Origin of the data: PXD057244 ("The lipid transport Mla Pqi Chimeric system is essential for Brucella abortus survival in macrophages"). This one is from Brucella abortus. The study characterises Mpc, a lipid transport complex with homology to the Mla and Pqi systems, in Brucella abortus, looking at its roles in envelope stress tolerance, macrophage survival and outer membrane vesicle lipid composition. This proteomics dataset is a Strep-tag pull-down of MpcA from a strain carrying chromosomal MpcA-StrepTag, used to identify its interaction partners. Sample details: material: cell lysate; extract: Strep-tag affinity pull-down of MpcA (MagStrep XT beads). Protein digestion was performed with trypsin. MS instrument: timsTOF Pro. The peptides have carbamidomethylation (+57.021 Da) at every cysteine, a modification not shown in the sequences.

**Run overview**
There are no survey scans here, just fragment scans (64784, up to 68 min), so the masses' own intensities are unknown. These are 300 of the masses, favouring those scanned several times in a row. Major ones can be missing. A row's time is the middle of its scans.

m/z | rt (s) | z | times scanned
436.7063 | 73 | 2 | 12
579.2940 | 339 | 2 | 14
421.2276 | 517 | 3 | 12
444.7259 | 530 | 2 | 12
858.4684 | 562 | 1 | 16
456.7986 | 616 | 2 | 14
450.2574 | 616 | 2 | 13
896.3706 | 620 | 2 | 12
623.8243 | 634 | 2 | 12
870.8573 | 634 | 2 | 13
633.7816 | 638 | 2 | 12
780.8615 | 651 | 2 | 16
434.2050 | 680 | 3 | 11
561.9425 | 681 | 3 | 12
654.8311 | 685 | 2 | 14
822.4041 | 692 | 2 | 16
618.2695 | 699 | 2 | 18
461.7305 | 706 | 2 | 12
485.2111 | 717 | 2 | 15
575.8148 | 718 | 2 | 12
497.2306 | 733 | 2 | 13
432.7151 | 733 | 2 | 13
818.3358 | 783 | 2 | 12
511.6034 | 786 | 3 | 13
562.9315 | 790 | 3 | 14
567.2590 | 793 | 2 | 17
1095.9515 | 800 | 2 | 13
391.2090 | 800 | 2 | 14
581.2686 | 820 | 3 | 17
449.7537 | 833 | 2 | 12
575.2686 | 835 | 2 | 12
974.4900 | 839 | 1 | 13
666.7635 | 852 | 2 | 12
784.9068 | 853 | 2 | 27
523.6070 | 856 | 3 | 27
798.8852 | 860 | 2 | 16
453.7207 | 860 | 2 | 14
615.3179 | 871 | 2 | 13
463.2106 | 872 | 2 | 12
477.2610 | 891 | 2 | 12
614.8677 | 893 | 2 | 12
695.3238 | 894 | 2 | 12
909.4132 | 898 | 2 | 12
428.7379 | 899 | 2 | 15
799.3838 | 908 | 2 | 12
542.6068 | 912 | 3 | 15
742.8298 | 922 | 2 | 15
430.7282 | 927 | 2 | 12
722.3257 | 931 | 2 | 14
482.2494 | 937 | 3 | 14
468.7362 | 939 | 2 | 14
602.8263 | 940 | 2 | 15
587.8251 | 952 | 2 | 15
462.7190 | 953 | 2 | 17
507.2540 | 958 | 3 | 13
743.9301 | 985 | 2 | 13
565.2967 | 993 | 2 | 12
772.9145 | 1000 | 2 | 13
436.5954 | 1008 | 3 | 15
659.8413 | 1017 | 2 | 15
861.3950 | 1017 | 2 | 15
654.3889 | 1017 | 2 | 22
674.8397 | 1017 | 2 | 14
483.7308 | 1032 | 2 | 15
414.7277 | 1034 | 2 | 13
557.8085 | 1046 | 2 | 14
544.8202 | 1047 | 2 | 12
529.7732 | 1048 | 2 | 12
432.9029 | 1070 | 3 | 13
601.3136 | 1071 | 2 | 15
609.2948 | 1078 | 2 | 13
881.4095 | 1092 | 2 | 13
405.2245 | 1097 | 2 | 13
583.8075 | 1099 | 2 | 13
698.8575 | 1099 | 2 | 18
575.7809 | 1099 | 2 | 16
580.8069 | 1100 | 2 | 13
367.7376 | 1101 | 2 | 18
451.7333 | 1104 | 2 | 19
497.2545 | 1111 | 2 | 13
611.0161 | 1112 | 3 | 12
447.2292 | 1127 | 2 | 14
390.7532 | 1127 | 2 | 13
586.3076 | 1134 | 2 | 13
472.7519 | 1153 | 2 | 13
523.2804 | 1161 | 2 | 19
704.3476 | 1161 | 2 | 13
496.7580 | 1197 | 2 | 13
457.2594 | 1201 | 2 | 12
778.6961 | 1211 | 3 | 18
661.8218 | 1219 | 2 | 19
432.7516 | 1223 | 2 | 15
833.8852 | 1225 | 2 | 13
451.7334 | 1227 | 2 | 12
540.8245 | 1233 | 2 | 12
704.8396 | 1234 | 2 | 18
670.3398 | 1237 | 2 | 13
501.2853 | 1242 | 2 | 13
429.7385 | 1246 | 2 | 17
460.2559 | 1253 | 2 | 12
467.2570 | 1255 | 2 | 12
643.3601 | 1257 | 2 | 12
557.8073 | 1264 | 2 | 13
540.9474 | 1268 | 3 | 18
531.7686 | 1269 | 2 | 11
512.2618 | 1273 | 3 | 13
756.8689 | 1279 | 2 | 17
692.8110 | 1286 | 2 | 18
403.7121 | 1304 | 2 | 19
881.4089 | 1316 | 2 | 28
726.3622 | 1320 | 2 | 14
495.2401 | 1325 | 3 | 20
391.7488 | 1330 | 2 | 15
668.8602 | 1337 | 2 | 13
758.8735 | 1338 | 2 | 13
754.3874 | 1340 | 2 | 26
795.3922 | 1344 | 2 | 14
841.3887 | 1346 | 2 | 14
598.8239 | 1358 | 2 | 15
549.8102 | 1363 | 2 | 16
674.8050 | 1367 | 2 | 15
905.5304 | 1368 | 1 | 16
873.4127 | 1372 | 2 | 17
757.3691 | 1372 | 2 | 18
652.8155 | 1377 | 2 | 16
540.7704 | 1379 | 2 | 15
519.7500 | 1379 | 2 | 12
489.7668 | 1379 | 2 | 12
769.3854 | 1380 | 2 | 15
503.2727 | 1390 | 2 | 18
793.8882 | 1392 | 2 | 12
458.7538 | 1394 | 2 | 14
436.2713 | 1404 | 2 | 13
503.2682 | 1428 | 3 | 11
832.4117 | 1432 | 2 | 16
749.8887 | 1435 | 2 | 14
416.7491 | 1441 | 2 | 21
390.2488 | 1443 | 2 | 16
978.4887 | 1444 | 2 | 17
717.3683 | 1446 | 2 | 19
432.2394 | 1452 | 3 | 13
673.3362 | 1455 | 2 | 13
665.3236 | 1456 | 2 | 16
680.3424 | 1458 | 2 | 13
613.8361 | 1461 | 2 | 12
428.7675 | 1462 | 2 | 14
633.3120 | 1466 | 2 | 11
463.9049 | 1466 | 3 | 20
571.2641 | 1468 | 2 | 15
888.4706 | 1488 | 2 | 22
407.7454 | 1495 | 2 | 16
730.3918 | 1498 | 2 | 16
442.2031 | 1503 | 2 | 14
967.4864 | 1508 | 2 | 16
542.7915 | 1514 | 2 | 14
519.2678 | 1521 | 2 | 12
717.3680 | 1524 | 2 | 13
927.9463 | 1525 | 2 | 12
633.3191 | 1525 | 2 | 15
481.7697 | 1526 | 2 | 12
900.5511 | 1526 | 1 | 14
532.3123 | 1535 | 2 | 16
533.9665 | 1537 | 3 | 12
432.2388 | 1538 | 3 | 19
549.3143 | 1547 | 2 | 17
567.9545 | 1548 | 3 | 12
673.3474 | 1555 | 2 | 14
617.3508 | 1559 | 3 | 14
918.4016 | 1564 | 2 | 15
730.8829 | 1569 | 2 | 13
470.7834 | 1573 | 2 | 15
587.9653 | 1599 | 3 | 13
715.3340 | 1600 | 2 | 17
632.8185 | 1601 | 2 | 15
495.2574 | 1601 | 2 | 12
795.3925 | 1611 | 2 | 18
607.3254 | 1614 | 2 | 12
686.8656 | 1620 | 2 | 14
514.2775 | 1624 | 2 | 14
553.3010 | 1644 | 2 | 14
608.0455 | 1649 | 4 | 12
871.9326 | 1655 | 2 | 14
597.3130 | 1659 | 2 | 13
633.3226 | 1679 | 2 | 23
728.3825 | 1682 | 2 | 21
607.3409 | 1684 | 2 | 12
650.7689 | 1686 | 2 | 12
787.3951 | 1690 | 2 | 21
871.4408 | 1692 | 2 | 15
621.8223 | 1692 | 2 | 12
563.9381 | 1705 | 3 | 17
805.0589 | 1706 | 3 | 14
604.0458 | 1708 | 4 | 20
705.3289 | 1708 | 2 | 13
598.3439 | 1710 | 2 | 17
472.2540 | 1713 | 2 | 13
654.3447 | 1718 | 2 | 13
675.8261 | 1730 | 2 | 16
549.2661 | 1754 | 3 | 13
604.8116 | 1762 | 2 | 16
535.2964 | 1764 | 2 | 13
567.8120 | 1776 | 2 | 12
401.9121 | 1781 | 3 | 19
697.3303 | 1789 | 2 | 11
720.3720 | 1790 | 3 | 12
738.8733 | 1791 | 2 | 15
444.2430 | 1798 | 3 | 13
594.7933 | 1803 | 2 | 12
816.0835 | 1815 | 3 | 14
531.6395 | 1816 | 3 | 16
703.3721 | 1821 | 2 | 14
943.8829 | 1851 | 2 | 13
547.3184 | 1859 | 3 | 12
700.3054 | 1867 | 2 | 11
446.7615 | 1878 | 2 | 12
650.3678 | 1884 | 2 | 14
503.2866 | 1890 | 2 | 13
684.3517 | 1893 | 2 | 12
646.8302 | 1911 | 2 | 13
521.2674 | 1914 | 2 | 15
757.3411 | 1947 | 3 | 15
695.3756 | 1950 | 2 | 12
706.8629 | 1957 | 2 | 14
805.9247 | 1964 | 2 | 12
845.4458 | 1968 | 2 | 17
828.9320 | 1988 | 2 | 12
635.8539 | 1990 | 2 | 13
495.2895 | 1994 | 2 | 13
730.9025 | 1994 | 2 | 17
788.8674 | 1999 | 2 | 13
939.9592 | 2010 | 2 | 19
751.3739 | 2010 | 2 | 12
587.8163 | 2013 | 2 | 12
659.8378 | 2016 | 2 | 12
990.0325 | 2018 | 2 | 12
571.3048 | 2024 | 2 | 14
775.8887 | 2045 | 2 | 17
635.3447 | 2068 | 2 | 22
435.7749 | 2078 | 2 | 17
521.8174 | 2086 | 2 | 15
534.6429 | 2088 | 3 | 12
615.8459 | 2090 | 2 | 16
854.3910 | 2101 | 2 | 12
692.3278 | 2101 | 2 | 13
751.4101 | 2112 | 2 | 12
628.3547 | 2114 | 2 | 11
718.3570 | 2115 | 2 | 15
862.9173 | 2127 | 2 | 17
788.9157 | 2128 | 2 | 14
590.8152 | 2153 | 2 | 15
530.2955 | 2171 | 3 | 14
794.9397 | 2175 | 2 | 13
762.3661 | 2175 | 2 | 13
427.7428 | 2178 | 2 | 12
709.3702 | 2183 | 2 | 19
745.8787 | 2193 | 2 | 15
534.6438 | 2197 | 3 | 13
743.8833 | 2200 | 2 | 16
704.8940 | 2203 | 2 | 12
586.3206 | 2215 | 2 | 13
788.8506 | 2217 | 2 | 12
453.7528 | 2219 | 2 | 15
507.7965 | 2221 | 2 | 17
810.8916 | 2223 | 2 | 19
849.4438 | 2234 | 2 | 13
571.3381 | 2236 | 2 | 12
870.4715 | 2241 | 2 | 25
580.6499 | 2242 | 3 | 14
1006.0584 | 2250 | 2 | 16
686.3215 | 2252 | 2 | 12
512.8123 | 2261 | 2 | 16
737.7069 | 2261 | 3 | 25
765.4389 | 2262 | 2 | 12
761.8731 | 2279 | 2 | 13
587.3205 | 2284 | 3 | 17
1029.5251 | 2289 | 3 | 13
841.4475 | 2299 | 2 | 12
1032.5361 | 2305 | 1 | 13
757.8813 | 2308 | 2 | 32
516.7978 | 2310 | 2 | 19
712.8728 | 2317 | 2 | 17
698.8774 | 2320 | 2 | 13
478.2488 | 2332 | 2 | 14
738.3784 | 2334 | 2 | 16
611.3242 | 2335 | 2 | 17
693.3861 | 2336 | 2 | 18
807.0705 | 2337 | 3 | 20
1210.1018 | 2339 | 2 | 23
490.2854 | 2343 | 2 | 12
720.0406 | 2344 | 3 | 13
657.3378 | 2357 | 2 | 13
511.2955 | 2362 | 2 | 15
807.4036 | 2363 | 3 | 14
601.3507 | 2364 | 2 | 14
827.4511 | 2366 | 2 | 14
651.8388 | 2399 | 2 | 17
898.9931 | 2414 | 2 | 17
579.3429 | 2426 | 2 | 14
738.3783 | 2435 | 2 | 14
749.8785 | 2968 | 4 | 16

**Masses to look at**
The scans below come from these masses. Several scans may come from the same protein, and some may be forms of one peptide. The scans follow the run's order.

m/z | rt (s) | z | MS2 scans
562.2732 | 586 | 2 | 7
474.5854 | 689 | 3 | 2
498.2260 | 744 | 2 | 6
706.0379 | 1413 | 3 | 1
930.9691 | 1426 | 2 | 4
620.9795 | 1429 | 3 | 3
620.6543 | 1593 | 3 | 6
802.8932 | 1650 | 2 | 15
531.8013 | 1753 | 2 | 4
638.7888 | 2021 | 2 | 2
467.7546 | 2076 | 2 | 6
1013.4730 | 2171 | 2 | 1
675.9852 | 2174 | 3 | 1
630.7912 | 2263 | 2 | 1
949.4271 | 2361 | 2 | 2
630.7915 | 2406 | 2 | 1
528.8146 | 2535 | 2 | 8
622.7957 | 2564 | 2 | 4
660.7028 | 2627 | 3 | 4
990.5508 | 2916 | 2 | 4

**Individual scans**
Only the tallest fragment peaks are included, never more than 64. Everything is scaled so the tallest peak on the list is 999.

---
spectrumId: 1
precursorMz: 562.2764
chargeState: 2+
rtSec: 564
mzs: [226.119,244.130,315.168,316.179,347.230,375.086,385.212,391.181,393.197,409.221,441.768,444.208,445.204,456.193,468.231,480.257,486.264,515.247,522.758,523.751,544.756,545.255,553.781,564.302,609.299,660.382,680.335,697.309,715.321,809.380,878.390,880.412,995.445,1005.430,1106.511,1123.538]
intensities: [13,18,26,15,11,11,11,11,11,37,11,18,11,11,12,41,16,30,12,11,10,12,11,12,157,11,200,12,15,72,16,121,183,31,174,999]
Top hit: KDAEAEAYAR
Conf.: confident
Source protein: DUF1476 domain-containing protein (BruAb1_0856, Q57DR2)
Assigned peaks:
- 409.22: y3
- 480.26: y4
- 609.30: y5
- 680.34: y6
- 809.38: y7
- 880.41: y8
- 995.45: y9
- 244.13: b2
- 315.17: b3
- 444.21: b4
- 515.25: b5
- 715.32: b7
- 878.39: b8
- 226.12: b2-H2O
- 697.31: b7-H2O
- 1123.54: precursor

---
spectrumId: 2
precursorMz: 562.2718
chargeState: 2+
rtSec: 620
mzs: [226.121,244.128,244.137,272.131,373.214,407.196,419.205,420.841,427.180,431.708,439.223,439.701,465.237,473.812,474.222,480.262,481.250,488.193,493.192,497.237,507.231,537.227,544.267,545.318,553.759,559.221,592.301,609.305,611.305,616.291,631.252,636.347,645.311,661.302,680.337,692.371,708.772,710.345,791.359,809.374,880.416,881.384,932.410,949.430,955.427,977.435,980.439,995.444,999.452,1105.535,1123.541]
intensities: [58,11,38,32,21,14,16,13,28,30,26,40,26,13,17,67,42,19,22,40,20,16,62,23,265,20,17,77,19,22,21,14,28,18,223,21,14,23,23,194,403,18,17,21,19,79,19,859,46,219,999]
The same precursor as scan 1. Recurring here: scan 1's b2, y4, y5, y6, y7, y8 and y9.
Top hit: KDAEAEAYAR
Conf.: confident
Source protein: DUF1476 domain-containing protein (BruAb1_0856, Q57DR2)
Assigned peaks:
- 480.26: y4
- 609.31: y5
- 680.34: y6
- 809.37: y7
- 880.42: y8
- 995.44: y9
- 244.13: b2
- 439.70: b8++
- 949.43: b9
- 791.36: y7-H2O
- 431.71: y8-H2O++
- 977.44: y9-H2O
- 226.12: b2-H2O
- 427.18: b4-NH3
- 497.24: b5-H2O
- 932.41: b9-NH3
- 553.76: precursor-NH3++
- 1123.54: precursor

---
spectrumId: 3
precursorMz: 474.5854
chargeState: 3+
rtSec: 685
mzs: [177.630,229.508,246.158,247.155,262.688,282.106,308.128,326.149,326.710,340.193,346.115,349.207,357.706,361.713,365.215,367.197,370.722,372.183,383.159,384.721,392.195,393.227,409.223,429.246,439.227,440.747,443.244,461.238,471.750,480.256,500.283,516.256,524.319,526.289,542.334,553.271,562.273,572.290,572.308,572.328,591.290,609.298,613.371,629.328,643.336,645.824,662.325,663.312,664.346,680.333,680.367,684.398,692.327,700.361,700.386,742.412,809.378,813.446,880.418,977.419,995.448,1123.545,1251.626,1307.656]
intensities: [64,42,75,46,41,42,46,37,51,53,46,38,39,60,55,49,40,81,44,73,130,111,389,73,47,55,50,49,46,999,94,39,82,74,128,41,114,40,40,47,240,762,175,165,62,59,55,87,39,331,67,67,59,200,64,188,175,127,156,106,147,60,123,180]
Against scan 1, this peptide measures about 298.20 Da heavier. The peaks in common include that scan's y3, y4, y5, y6, y7, y8 and y9. Moved by the same mass: that scan's b2 to 542.33 (b5 here), b3 to 613.37 (b6 here), b4 to 742.41 (b7 here), b5 to 813.45 (b8 here).
Top hit: LGKKDAEAEAYAR
Conf.: confident
Source protein: DUF1476 domain-containing protein (BruAb1_0856, Q57DR2)
Assigned peaks:
- 246.16: y2
- 409.22: y3
- 480.26: y4
- 609.30: y5
- 680.33: y6
- 809.38: y7
- 880.42: y8
- 995.45: y9
- 1123.55: y10
- 562.27: y10++
- 1251.63: y11
- 542.33: b5
- 613.37: b6
- 742.41: b7
- 813.45: b8
- 471.75: b9++
- 392.20: y3-NH3
- 591.29: y5-H2O
- 662.33: y6-H2O
- 663.31: y6-NH3
- 977.42: y9-H2O
- 553.27: y10-H2O++
- 645.82: y12-H2O++
- 524.32: b5-H2O
- 429.25: GKKD internal

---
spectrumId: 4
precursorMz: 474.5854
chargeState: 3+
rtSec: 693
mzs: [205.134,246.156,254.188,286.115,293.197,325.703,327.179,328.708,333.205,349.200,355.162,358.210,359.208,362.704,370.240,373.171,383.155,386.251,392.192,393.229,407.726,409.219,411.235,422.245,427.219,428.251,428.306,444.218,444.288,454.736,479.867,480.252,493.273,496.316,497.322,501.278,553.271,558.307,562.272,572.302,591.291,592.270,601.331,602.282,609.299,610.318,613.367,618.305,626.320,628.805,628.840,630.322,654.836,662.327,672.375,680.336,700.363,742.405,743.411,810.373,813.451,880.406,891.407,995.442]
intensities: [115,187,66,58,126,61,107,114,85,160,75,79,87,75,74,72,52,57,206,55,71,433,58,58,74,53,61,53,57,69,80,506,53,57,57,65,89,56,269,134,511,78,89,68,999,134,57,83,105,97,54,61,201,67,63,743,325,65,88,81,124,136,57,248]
Same precursor as scan 3 and at about the same time. Recurring here: scan 3's b8, y2, y3, y4, y5, y6, y9 and y10++.
Top hit: LGKKDAEAEAYAR
Conf.: confident
Source protein: DUF1476 domain-containing protein (BruAb1_0856, Q57DR2)
Assigned peaks:
- 246.16: y2
- 409.22: y3
- 480.25: y4
- 609.30: y5
- 680.34: y6
- 995.44: y9
- 562.27: y10++
- 626.32: y11++
- 654.84: y12++
- 613.37: b6
- 742.41: b7
- 813.45: b8
- 392.19: y3-NH3
- 591.29: y5-H2O
- 592.27: y5-NH3
- 662.33: y6-H2O
- 553.27: y10-H2O++
- 362.70: b7-H2O++

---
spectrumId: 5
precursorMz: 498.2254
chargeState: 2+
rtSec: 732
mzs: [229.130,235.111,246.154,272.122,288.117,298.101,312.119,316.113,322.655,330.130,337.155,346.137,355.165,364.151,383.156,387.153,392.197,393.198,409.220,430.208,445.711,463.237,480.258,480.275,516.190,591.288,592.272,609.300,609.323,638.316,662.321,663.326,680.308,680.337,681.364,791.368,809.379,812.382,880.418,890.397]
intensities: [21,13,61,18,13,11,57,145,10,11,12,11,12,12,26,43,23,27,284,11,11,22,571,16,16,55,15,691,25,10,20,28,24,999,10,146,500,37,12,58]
Against scan 2, this peptide measures about 128.09 Da lighter. Recurring here: scan 2's y4, y5, y6, y7 and y8.
Top hit: DAEAEAYAR
Conf.: confident
Source protein: DUF1476 domain-containing protein (BruAb1_0856, Q57DR2)
Assigned peaks:
- 246.15: y2
- 409.22: y3
- 480.26: y4
- 609.30: y5
- 680.34: y6
- 809.38: y7
- 880.42: y8
- 316.11: b3
- 387.15: b4
- 516.19: b5
- 229.13: y2-NH3
- 392.20: y3-NH3
- 591.29: y5-H2O
- 592.27: y5-NH3
- 662.32: y6-H2O
- 791.37: y7-H2O
- 298.10: b3-H2O
- 288.12: a3
- 272.12: AEA internal
- 312.12: EAE-H2O internal
- 330.13: EAE internal
- 346.14: EAY-H2O internal
- 364.15: EAY internal

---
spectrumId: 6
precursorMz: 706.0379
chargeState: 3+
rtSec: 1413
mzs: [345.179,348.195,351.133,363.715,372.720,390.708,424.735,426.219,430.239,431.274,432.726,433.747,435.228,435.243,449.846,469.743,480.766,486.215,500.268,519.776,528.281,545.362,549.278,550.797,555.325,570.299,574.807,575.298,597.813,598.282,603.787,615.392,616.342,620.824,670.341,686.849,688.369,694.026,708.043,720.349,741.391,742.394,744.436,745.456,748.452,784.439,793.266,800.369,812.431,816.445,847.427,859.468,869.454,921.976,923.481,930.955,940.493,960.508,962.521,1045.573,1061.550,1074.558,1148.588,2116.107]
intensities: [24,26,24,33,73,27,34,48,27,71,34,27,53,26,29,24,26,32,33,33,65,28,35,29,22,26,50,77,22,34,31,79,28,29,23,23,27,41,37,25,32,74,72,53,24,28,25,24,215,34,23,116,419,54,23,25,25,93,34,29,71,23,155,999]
Top hit: VRADLDAAGVSTTDEAIRQK
Conf.: confident
Source protein: DUF1476 domain-containing protein (BruAb1_0856, Q57DR2)
Assigned peaks:
- 431.27: y3
- 615.39: y5
- 744.44: y6
- 372.72: y6++
- 859.47: y7
- 430.24: y7++
- 960.51: y8
- 480.77: y8++
- 1061.55: y9
- 1148.59: y10
- 574.81: y10++
- 688.37: y13++
- 930.96: y18++
- 555.33: b5
- 670.34: b6
- 741.39: b7
- 812.43: b8
- 869.45: b9
- 435.23: b9++
- 528.28: b11++
- 686.85: b14++
- 363.72: y6-H2O++
- 921.98: y18-H2O++
- 426.22: b9-H2O++
- 570.30: b12-NH3++
- 620.82: b13-NH3++
- 784.44: a8
- 2116.11: precursor
- 345.18: GVST internal

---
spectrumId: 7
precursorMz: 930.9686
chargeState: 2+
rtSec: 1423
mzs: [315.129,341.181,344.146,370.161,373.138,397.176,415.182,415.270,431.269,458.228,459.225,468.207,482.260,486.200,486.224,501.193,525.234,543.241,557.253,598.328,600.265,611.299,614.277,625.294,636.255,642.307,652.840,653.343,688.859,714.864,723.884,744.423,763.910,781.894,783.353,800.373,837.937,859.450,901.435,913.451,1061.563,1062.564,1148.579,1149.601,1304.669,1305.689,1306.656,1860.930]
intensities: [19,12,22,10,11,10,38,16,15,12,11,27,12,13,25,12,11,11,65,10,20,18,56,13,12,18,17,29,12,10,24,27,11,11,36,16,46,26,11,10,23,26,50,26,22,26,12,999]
Relative to scan 6, the neutral mass is about 255.17 Da lighter. The peaks in common include scan 6's y3, y6, y7, y9 and y10. Moved by the same mass: scan 6's b6 to 415.18 (b4 here), b7 to 486.22 (b5 here), b8 to 557.25 (b6 here), b9 to 614.28 (b7 here).
Top hit: ADLDAAGVSTTDEAIRQK
Conf.: confident
Source protein: DUF1476 domain-containing protein (BruAb1_0856, Q57DR2)
Assigned peaks:
- 431.27: y3
- 744.42: y6
- 859.45: y7
- 1061.56: y9
- 1148.58: y10
- 1304.67: y12
- 652.84: y12++
- 723.88: y14++
- 837.94: y16++
- 415.18: b4
- 486.22: b5
- 557.25: b6
- 614.28: b7
- 800.37: b9
- 901.44: b10
- 714.86: y14-H2O++
- 397.18: b4-H2O
- 468.21: b5-H2O
- 1860.93: precursor
- 315.13: DAAG internal
- 1062.56: y9 isotope

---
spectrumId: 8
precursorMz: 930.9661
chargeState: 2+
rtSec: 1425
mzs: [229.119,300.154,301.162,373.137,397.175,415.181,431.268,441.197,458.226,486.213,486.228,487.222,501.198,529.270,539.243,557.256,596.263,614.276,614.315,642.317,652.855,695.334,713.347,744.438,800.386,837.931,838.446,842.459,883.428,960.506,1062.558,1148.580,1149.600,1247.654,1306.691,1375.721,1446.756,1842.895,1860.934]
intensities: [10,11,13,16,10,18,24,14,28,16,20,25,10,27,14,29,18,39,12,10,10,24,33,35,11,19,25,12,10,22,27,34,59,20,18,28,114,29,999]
The same precursor as scan 7 and at about the same time. Recurring here: scan 7's b6, b7, b9, y3, y6, y10, y12++ and y16++.
Top hit: ADLDAAGVSTTDEAIRQK
Conf.: confident
Source protein: DUF1476 domain-containing protein (BruAb1_0856, Q57DR2)
Assigned peaks:
- 431.27: y3
- 744.44: y6
- 960.51: y8
- 1148.58: y10
- 1247.65: y11
- 652.86: y12++
- 1375.72: y13
- 1446.76: y14
- 837.93: y16++
- 300.15: b3
- 415.18: b4
- 486.21: b5
- 557.26: b6
- 614.28: b7
- 713.35: b8
- 800.39: b9
- 397.18: b4-H2O
- 539.24: b6-H2O
- 596.26: b7-H2O
- 695.33: b8-H2O
- 883.43: b10-H2O
- 458.23: a5
- 1860.93: precursor

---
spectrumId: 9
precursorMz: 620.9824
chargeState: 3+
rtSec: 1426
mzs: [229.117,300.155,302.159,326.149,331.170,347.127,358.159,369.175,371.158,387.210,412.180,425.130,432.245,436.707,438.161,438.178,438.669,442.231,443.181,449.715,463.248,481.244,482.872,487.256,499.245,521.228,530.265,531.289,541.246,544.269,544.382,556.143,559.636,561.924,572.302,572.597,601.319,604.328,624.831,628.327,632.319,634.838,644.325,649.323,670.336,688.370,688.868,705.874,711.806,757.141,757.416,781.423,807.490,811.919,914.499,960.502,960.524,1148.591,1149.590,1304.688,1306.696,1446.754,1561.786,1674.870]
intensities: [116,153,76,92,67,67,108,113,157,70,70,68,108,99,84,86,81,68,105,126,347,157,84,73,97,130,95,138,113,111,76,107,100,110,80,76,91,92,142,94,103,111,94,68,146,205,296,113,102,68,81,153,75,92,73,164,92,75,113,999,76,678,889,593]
The same neutral mass as scan 8, at another charge and at about the same time. The peaks in common include scan 8's b3, y8, y10 and y14.
Top hit: ADLDAAGVSTTDEAIRQK
Conf.: fairly confident
Source protein: DUF1476 domain-containing protein (BruAb1_0856, Q57DR2)
Assigned peaks:
- 960.50: y8
- 531.29: y9++
- 1148.59: y10
- 1304.69: y12
- 688.37: y13++
- 1446.75: y14
- 1561.79: y15
- 1674.87: y16
- 300.16: b3
- 644.33: y12-NH3++
- 229.12: DL internal
- 688.87: y13++ isotope

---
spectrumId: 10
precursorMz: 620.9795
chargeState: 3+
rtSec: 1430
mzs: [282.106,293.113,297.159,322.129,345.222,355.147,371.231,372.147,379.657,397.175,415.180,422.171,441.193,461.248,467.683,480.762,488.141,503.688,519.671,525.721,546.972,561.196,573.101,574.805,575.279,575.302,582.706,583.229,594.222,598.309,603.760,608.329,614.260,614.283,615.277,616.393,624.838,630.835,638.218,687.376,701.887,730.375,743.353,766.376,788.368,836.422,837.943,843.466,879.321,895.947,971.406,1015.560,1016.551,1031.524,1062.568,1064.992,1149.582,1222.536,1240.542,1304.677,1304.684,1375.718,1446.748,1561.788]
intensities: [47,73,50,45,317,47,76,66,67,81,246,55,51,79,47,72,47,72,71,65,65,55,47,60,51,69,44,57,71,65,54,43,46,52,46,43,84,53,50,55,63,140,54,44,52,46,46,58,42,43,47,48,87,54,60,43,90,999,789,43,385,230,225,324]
Same neutral mass as scan 8, at another charge and at about the same time. The peaks in common include scan 8's b4, b7, y13, y14 and y16++.
Top hit: ADLDAAGVSTTDEAIRQK
Conf.: fairly confident
Source protein: DUF1476 domain-containing protein (BruAb1_0856, Q57DR2)
Assigned peaks:
- 480.76: y8++
- 574.81: y10++
- 1304.68: y12
- 1375.72: y13
- 1446.75: y14
- 1561.79: y15
- 837.94: y16++
- 415.18: b4
- 614.28: b7
- 397.18: b4-H2O
- 575.30: y10++ isotope

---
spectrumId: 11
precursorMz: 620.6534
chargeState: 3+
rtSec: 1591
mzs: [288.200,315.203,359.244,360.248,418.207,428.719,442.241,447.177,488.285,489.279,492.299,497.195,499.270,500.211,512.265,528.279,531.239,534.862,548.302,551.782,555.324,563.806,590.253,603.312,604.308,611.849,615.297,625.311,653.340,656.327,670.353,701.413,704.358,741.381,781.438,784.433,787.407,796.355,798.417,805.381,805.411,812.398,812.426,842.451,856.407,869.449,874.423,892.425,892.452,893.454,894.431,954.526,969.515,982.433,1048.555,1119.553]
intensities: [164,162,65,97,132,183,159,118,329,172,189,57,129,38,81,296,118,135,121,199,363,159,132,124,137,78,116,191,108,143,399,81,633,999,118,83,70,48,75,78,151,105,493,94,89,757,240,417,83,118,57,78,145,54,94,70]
Compared with scan 6, the neutral mass is about 256.15 Da lighter. Recurring here: scan 6's b5, b6, b7, b8, b9 and b11++. Moved by the same mass: that scan's y5 to 359.24 (y3 here), y6 to 488.29 (y4 here), y7 to 603.31 (y5 here), y8 to 704.36 (y6 here), y9 to 805.41 (y7 here).
Top hit: VRADLDAAGVSTTDEAIR
Conf.: confident
Source protein: DUF1476 domain-containing protein (BruAb1_0856, Q57DR2)
Assigned peaks:
- 288.20: y2
- 359.24: y3
- 488.29: y4
- 603.31: y5
- 704.36: y6
- 805.41: y7
- 892.43: y8
- 1119.55: y11
- 442.24: b4
- 555.32: b5
- 670.35: b6
- 741.38: b7
- 812.43: b8
- 869.45: b9
- 528.28: b11++
- 787.41: y7-H2O
- 874.42: y8-H2O
- 551.78: y11-NH3++
- 784.43: a8

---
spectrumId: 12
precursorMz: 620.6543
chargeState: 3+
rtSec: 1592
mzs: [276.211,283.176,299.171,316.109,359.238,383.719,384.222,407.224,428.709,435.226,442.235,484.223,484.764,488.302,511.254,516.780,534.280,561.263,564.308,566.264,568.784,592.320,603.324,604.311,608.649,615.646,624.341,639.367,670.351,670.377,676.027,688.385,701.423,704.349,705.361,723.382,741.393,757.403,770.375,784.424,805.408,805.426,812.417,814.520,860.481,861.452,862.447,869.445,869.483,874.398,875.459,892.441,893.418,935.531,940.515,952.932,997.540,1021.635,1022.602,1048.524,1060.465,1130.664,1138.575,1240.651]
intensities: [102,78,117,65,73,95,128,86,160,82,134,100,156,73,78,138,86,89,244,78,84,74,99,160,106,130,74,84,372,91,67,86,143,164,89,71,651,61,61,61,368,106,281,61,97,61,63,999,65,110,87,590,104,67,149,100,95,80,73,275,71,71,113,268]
The same precursor as scan 11 and at about the same time. The peaks in common include that scan's b6, b7, b8, b9, y3, y6, y7 and y8.
Top hit: VRADLDAAGVSTTDEAIR
Conf.: confident
Source protein: DUF1476 domain-containing protein (BruAb1_0856, Q57DR2)
Assigned peaks:
- 359.24: y3
- 704.35: y6
- 805.41: y7
- 892.44: y8
- 1048.52: y10
- 442.24: b4
- 670.35: b6
- 741.39: b7
- 812.42: b8
- 869.45: b9
- 435.23: b9++
- 484.76: b10++
- 723.38: b7-H2O
- 1138.58: b12-H2O
- 784.42: a8
- 299.17: AAGV internal

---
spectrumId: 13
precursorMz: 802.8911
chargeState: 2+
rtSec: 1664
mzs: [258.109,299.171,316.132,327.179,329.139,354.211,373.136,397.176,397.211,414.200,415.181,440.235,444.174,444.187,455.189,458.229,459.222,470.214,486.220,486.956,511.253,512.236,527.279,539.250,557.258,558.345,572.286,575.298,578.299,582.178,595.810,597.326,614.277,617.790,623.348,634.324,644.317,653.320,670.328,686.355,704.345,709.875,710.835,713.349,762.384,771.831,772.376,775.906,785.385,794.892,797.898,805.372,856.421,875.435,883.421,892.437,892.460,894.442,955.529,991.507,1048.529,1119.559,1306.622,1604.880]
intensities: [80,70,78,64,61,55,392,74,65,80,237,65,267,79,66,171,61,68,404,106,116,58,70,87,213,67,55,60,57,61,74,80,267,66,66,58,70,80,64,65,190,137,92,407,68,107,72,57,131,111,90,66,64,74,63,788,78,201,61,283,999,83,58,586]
Against scan 11, the neutral mass is about 255.17 Da lighter. Shared peaks include scan 11's y8 and y11. Shifted by that mass: that scan's b6 to 415.18 (b4 here), b7 to 486.22 (b5 here), b8 to 557.26 (b6 here), b9 to 614.28 (b7 here).
Top hit: ADLDAAGVSTTDEAIR
Conf.: fairly confident
Source protein: DUF1476 domain-containing protein (BruAb1_0856, Q57DR2)
Assigned peaks:
- 892.44: y8
- 991.51: y9
- 1048.53: y10
- 1119.56: y11
- 595.81: y12++
- 653.32: y13++
- 415.18: b4
- 486.22: b5
- 557.26: b6
- 614.28: b7
- 713.35: b8
- 686.36: y6-H2O
- 644.32: y13-H2O++
- 397.18: b4-H2O
- 539.25: b6-H2O
- 883.42: b10-H2O
- 258.11: DAA internal
- 299.17: AAGV internal

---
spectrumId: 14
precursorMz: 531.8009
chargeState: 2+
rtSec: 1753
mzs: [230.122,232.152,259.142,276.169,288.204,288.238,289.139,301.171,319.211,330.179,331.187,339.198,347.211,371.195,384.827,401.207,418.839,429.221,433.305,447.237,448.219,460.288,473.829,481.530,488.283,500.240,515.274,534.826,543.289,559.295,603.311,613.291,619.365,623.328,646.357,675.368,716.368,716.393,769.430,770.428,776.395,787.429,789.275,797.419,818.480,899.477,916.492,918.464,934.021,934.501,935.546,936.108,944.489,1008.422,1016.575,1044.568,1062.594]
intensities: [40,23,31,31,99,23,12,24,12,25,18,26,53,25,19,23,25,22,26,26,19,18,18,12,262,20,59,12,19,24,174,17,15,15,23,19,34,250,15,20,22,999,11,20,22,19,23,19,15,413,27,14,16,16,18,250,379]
Top hit: KFALDAELR
Conf.: confident
Source protein: DUF1476 domain-containing protein (BruAb1_0856, Q57DR2)
Assigned peaks:
- 288.20: y2
- 488.28: y4
- 603.31: y5
- 716.39: y6
- 787.43: y7
- 934.50: y8
- 276.17: b2
- 347.21: b3
- 460.29: b4
- 646.36: b6
- 769.43: y7-H2O
- 916.49: y8-H2O
- 259.14: b2-NH3
- 330.18: b3-NH3
- 319.21: a3
- 1062.59: precursor
- 371.20: ALDA internal

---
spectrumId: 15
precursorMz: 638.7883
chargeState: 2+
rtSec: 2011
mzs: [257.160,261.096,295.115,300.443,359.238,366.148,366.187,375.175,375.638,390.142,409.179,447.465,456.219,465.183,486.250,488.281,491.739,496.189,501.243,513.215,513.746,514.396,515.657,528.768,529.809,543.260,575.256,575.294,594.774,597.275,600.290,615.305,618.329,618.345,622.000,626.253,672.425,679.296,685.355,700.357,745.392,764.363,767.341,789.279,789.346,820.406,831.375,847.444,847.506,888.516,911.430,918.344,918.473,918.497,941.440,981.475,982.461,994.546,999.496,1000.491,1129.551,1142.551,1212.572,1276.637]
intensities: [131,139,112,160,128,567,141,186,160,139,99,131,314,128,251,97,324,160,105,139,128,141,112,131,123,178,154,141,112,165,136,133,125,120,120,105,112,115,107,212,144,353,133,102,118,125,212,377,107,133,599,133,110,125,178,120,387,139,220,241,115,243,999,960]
Top hit: M(+15.99)FAFM(+15.99)EEAIR
Conf.: confident
Source protein: DUF1476 domain-containing protein (BruAb1_0856, Q57DR2)
Assigned peaks:
- 359.24: y3
- 488.28: y4
- 764.36: y6
- 911.43: y7
- 456.22: y7++
- 982.46: y8
- 491.74: y8++
- 1129.55: y9
- 295.12: b2
- 366.15: b3
- 513.22: b4
- 789.28: b6
- 918.34: b7
- 600.29: y5-NH3
- 918.47: y8-CH4SO

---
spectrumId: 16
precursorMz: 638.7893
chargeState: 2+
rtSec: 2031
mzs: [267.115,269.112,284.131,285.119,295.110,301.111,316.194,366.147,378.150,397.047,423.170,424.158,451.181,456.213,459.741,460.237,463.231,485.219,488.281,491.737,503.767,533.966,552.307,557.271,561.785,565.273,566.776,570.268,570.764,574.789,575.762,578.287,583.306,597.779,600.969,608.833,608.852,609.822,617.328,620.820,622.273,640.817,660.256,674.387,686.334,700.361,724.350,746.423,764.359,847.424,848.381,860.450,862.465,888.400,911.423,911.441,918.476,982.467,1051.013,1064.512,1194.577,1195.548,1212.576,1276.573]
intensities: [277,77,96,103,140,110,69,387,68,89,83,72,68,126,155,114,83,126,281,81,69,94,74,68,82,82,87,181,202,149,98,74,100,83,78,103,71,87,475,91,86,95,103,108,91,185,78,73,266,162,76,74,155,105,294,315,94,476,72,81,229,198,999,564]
Same precursor as scan 15 and at about the same time. Recurring here: that scan's b2, b3, y4, y6, y7, y7++, y8 and y8++.
Top hit: M(+15.99)FAFM(+15.99)EEAIR
Conf.: confident
Source protein: DUF1476 domain-containing protein (BruAb1_0856, Q57DR2)
Assigned peaks:
- 488.28: y4
- 617.33: y5
- 764.36: y6
- 911.42: y7
- 456.21: y7++
- 982.47: y8
- 491.74: y8++
- 565.27: y9++
- 295.11: b2
- 366.15: b3
- 660.26: b5
- 700.36: y6-CH4SO
- 847.42: y7-CH4SO
- 267.12: a2
- 1276.57: precursor

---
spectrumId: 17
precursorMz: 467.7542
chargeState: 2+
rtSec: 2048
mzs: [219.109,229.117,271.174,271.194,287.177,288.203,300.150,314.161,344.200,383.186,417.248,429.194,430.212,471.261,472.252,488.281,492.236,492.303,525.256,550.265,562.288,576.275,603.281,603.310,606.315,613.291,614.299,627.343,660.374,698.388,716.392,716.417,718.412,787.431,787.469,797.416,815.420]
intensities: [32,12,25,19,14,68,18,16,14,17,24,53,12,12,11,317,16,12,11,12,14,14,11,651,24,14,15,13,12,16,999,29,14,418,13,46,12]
Against scan 14, this peptide measures about 128.09 Da lighter. Recurring here: scan 14's y2, y4, y5, y6 and y7.
Top hit: FALDAELR
Conf.: confident
Source protein: DUF1476 domain-containing protein (BruAb1_0856, Q57DR2)
Assigned peaks:
- 288.20: y2
- 417.25: y3
- 488.28: y4
- 603.31: y5
- 716.39: y6
- 787.43: y7
- 219.11: b2
- 271.17: y2-NH3
- 471.26: y4-NH3
- 698.39: y6-H2O
- 229.12: LD internal
- 429.19: LDAE internal

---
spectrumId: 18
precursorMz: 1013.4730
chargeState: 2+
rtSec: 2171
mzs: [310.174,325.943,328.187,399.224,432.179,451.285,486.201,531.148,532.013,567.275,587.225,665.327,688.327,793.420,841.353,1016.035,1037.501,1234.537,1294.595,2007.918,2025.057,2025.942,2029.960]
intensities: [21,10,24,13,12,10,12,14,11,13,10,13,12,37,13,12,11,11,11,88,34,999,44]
Top hit: EVVAADFEEAGDEDVFRK
Conf.: tentative
Source protein: DUF1476 domain-containing protein (BruAb1_0856, Q57DR2), if the peptide is right
Assigned peaks:
- 793.42: y6
- 1294.60: y11
- 328.19: b3
- 399.22: b4
- 310.17: b3-H2O
- 567.28: b6-H2O
- 2025.94: precursor

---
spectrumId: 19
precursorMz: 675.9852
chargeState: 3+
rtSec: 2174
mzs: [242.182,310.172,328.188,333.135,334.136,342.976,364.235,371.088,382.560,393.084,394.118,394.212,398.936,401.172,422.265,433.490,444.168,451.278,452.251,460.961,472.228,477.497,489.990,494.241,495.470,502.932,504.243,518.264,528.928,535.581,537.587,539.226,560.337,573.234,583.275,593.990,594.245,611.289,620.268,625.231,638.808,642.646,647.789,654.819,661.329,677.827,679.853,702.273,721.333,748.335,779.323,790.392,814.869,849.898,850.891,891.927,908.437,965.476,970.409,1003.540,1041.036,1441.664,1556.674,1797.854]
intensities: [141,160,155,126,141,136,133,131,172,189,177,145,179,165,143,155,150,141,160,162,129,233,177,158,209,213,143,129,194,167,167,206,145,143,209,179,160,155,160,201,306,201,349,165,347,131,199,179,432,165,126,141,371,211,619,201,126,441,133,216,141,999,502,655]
Top hit: EVVAADFEEAGDEDVFRK
Conf.: fairly confident
Source protein: DUF1476 domain-containing protein (BruAb1_0856, Q57DR2)
Assigned peaks:
- 908.44: y7
- 965.48: y8
- 583.28: y10++
- 647.79: y11++
- 1441.66: y12
- 721.33: y12++
- 1556.67: y13
- 849.90: y15++
- 1797.85: y16
- 328.19: b3
- 310.17: b3-H2O
- 452.25: b5-H2O

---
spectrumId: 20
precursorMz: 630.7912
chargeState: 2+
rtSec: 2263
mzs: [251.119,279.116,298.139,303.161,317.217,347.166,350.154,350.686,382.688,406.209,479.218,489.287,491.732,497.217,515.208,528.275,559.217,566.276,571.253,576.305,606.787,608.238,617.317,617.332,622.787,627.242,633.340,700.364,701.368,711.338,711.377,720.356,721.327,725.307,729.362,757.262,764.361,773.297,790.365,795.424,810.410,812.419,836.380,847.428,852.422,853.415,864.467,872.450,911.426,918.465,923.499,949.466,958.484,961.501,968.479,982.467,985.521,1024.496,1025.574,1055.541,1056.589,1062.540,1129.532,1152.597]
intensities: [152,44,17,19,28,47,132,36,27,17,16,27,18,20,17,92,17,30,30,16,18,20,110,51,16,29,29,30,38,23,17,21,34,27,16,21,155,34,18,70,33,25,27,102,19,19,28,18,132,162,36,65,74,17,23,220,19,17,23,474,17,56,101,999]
Against scan 15, the neutral mass is about 15.99 Da lighter. The peaks in common include scan 15's y6, y7, y8, y8++ and y9. Moved by the same mass: scan 15's b2 to 279.12, b3 to 350.15, b4 to 497.22, b6 to 773.30.
Top hit: MFAFM(+15.99)EEAIR
Conf.: confident
Source protein: DUF1476 domain-containing protein (BruAb1_0856, Q57DR2)
Assigned peaks:
- 617.33: y5
- 764.36: y6
- 382.69: y6++
- 911.43: y7
- 982.47: y8
- 491.73: y8++
- 1129.53: y9
- 279.12: b2
- 350.15: b3
- 497.22: b4
- 773.30: b6
- 700.36: y6-CH4SO
- 350.69: y6-CH4SO++
- 847.43: y7-CH4SO
- 918.47: y8-CH4SO
- 479.22: b4-H2O
- 251.12: a2

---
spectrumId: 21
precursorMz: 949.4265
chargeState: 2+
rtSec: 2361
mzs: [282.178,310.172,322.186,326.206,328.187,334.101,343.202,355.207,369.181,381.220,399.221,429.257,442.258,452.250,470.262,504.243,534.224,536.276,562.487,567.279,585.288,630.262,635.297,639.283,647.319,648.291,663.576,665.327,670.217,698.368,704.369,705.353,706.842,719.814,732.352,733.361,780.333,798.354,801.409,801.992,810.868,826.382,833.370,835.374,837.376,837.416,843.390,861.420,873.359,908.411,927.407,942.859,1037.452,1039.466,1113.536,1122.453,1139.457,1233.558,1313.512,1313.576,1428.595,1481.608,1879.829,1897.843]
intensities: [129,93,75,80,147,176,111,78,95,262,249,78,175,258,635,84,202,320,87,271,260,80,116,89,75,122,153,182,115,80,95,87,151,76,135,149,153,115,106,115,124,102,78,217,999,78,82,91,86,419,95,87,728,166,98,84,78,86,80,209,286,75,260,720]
Compared with scan 19, the neutral mass is about 128.10 Da lighter. Recurring here: scan 19's b3. Shifted by that mass: that scan's y8 to 837.38 (y7 here), y12 to 1313.58 (y11 here), y13 to 1428.60 (y12 here).
Top hit: EVVAADFEEAGDEDVFR
Conf.: confident
Source protein: DUF1476 domain-containing protein (BruAb1_0856, Q57DR2)
Assigned peaks:
- 322.19: y2
- 536.28: y4
- 665.33: y5
- 837.38: y7
- 908.41: y8
- 1037.45: y9
- 1313.58: y11
- 1428.60: y12
- 835.37: y15++
- 328.19: b3
- 399.22: b4
- 470.26: b5
- 585.29: b6
- 732.35: b7
- 647.32: y5-H2O
- 648.29: y5-NH3
- 1481.61: y13-H2O
- 310.17: b3-H2O
- 452.25: b5-H2O
- 567.28: b6-H2O
- 843.39: b8-H2O
- 1897.84: precursor

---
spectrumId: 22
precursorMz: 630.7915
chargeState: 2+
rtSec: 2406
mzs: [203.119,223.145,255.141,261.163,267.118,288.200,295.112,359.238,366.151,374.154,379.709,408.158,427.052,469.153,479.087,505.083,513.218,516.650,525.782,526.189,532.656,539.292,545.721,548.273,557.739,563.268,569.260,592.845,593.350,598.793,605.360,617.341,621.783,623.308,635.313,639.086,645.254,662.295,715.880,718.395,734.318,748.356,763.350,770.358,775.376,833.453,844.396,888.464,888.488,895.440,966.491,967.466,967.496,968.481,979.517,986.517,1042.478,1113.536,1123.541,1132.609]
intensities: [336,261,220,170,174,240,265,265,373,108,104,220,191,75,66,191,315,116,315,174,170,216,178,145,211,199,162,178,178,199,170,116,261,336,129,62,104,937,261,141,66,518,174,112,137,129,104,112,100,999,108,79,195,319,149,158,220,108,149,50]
Compared with scan 15, the neutral mass is about 15.99 Da lighter. Shared peaks include that scan's b2, b3, b4 and y3. Shifted by that mass: that scan's y6 to 748.36, y7 to 895.44, y9 to 1113.54.
Top hit: M(+15.99)FAFMEEAIR
Conf.: confident
Source protein: DUF1476 domain-containing protein (BruAb1_0856, Q57DR2)
Assigned peaks:
- 288.20: y2
- 359.24: y3
- 748.36: y6
- 895.44: y7
- 1113.54: y9
- 295.11: b2
- 366.15: b3
- 513.22: b4
- 548.27: y9-H2O++
- 267.12: a2
- 598.79: precursor-CH4SO++
- 621.78: precursor-H2O++
- 408.16: FME internal

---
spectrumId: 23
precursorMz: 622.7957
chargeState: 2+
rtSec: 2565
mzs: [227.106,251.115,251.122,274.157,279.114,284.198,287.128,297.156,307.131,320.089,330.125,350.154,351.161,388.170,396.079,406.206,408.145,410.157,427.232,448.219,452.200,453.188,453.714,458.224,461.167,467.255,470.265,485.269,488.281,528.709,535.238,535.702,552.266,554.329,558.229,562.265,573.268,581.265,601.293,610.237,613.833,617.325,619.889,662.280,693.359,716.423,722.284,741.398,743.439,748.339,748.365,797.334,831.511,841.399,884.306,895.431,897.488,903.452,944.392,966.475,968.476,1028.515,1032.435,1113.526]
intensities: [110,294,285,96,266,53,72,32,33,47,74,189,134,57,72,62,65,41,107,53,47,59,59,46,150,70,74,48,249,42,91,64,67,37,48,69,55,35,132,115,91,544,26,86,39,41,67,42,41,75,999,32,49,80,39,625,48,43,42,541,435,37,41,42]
Against scan 20, the neutral mass is about 15.99 Da lighter. The peaks in common include that scan's b2, b3 and y5. Moved by the same mass: scan 20's y6 to 748.37, y7 to 895.43, y8 to 966.48, y9 to 1113.53.
Top hit: MFAFMEEAIR
Conf.: confident
Source protein: DUF1476 domain-containing protein (BruAb1_0856, Q57DR2)
Assigned peaks:
- 488.28: y4
- 617.33: y5
- 748.37: y6
- 895.43: y7
- 448.22: y7++
- 966.48: y8
- 1113.53: y9
- 279.11: b2
- 350.15: b3
- 470.27: y4-H2O
- 251.12: a2
- 461.17: MEEA internal

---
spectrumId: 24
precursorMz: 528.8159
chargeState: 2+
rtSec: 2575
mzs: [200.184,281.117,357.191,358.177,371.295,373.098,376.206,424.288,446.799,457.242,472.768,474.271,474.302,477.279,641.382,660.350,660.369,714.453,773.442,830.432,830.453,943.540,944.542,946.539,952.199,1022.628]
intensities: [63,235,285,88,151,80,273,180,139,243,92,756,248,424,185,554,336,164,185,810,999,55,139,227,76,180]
Top hit: LLGLWVAER
Conf.: confident
Source protein: DUF1476 domain-containing protein (BruAb1_0856, Q57DR2)
Assigned peaks:
- 474.27: y4
- 660.35: y5
- 773.44: y6
- 830.45: y7
- 943.54: y8
- 357.19: y3-H2O
- 358.18: y3-NH3
- 457.24: y4-NH3

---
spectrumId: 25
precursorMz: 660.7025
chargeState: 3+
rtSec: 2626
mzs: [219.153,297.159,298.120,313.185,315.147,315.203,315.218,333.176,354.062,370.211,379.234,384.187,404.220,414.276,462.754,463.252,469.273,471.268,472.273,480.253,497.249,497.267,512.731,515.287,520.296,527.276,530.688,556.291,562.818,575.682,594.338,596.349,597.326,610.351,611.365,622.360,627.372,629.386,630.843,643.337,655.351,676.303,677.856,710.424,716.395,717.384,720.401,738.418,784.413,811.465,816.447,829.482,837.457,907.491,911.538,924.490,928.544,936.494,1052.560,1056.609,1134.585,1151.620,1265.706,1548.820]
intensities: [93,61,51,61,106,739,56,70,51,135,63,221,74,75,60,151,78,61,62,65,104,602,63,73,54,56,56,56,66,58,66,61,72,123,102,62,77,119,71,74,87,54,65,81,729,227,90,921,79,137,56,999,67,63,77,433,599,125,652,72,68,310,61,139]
Top hit: SPAQILQWQVLSNTVPAK
Conf.: confident
Source protein: Kappa-casein (CSN3, P02668, Bos taurus), a common contaminant
Assigned peaks:
- 315.20: y3
- 414.28: y4
- 716.40: y7
- 829.48: y8
- 928.54: y9
- 1056.61: y10
- 384.19: b4
- 497.27: b5
- 610.35: b6
- 738.42: b7
- 924.49: b8
- 1052.56: b9
- 1151.62: b10
- 811.47: y8-H2O
- 911.54: y9-NH3
- 520.30: y10-NH3++
- 480.25: b5-NH3
- 720.40: b7-H2O
- 1134.59: b10-NH3
- 1548.82: b14-H2O
- 710.42: a7
- 297.16: PAQ internal
- 313.19: AQI internal
- 315.15: QW internal
- 556.29: LQWQ internal

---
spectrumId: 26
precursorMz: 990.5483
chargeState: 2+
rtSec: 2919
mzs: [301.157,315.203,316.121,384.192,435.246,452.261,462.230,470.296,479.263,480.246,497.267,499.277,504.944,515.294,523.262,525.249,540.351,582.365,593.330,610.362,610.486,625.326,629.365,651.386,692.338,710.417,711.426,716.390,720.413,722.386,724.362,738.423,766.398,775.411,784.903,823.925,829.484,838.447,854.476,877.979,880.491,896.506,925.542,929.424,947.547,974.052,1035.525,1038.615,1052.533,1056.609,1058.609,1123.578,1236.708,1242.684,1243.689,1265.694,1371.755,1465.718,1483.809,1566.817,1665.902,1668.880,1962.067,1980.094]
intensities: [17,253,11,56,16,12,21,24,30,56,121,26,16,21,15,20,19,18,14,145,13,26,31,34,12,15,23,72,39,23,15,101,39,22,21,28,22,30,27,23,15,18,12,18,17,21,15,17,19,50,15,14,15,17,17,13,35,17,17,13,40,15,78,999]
The same neutral mass as scan 25, in a different charge state, but 5 min later. The peaks in common include that scan's b4, b5, b6, b7, y3, y7, y8 and y10.
Top hit: SPAQILQWQVLSNTVPAK
Conf.: confident
Source protein: Kappa-casein (CSN3, P02668, Bos taurus), a common contaminant
Assigned peaks:
- 315.20: y3
- 629.37: y6
- 716.39: y7
- 829.48: y8
- 1056.61: y10
- 1242.68: y11
- 1483.81: y13
- 384.19: b4
- 497.27: b5
- 610.36: b6
- 738.42: b7
- 1052.53: b9
- 1566.82: b14
- 1665.90: b15
- 854.48: y15-NH3++
- 479.26: b5-H2O
- 480.25: b5-NH3
- 593.33: b6-NH3
- 720.41: b7-H2O
- 1035.53: b9-NH3
- 582.37: a6
- 710.42: a7
- 1980.09: precursor
- 651.39: PAQILQ internal
- 1243.69: y11 isotope

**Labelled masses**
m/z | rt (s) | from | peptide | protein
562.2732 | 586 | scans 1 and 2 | KDAEAEAYAR | DUF1476 domain-containing protein (Q57DR2)
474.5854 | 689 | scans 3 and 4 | LGKKDAEAEAYAR | DUF1476 domain-containing protein (Q57DR2)
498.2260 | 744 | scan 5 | DAEAEAYAR | DUF1476 domain-containing protein (Q57DR2)
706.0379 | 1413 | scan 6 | VRADLDAAGVSTTDEAIRQK | DUF1476 domain-containing protein (Q57DR2)
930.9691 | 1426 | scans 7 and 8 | ADLDAAGVSTTDEAIRQK | DUF1476 domain-containing protein (Q57DR2)
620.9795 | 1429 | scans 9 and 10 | ADLDAAGVSTTDEAIRQK | DUF1476 domain-containing protein (Q57DR2)
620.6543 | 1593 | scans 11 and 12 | VRADLDAAGVSTTDEAIR | DUF1476 domain-containing protein (Q57DR2)
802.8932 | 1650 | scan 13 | ADLDAAGVSTTDEAIR | DUF1476 domain-containing protein (Q57DR2)
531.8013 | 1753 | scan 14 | KFALDAELR | DUF1476 domain-containing protein (Q57DR2)
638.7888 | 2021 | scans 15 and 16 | M(+15.99)FAFM(+15.99)EEAIR | DUF1476 domain-containing protein (Q57DR2)
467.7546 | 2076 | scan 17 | FALDAELR | DUF1476 domain-containing protein (Q57DR2)
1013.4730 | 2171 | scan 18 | EVVAADFEEAGDEDVFRK (uncertain) | DUF1476 domain-containing protein (Q57DR2), if the peptide is right
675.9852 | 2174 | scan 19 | EVVAADFEEAGDEDVFRK | DUF1476 domain-containing protein (Q57DR2)
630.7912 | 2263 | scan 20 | MFAFM(+15.99)EEAIR | DUF1476 domain-containing protein (Q57DR2)
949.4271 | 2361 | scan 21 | EVVAADFEEAGDEDVFR | DUF1476 domain-containing protein (Q57DR2)
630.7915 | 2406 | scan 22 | M(+15.99)FAFMEEAIR | DUF1476 domain-containing protein (Q57DR2)
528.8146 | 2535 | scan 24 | LLGLWVAER | DUF1476 domain-containing protein (Q57DR2)
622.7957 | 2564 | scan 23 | MFAFMEEAIR | DUF1476 domain-containing protein (Q57DR2)
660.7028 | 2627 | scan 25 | SPAQILQWQVLSNTVPAK | CSN3 of Bos taurus, a contaminant
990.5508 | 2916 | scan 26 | SPAQILQWQVLSNTVPAK | CSN3 of Bos taurus, a contaminant

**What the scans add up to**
- Scans 1, 2, 3, 4, 5, 6, 7, 8, 9, 10, 11, 12, 13, 14, 15, 16, 17, 19, 20, 21, 22, 23 and 24: 13 peptides of DUF1476 domain-containing protein (BruAb1_0856, Q57DR2). These scans cover residues 15-23 and 33-102 of its 107 residues. Scan 18 may belong here too.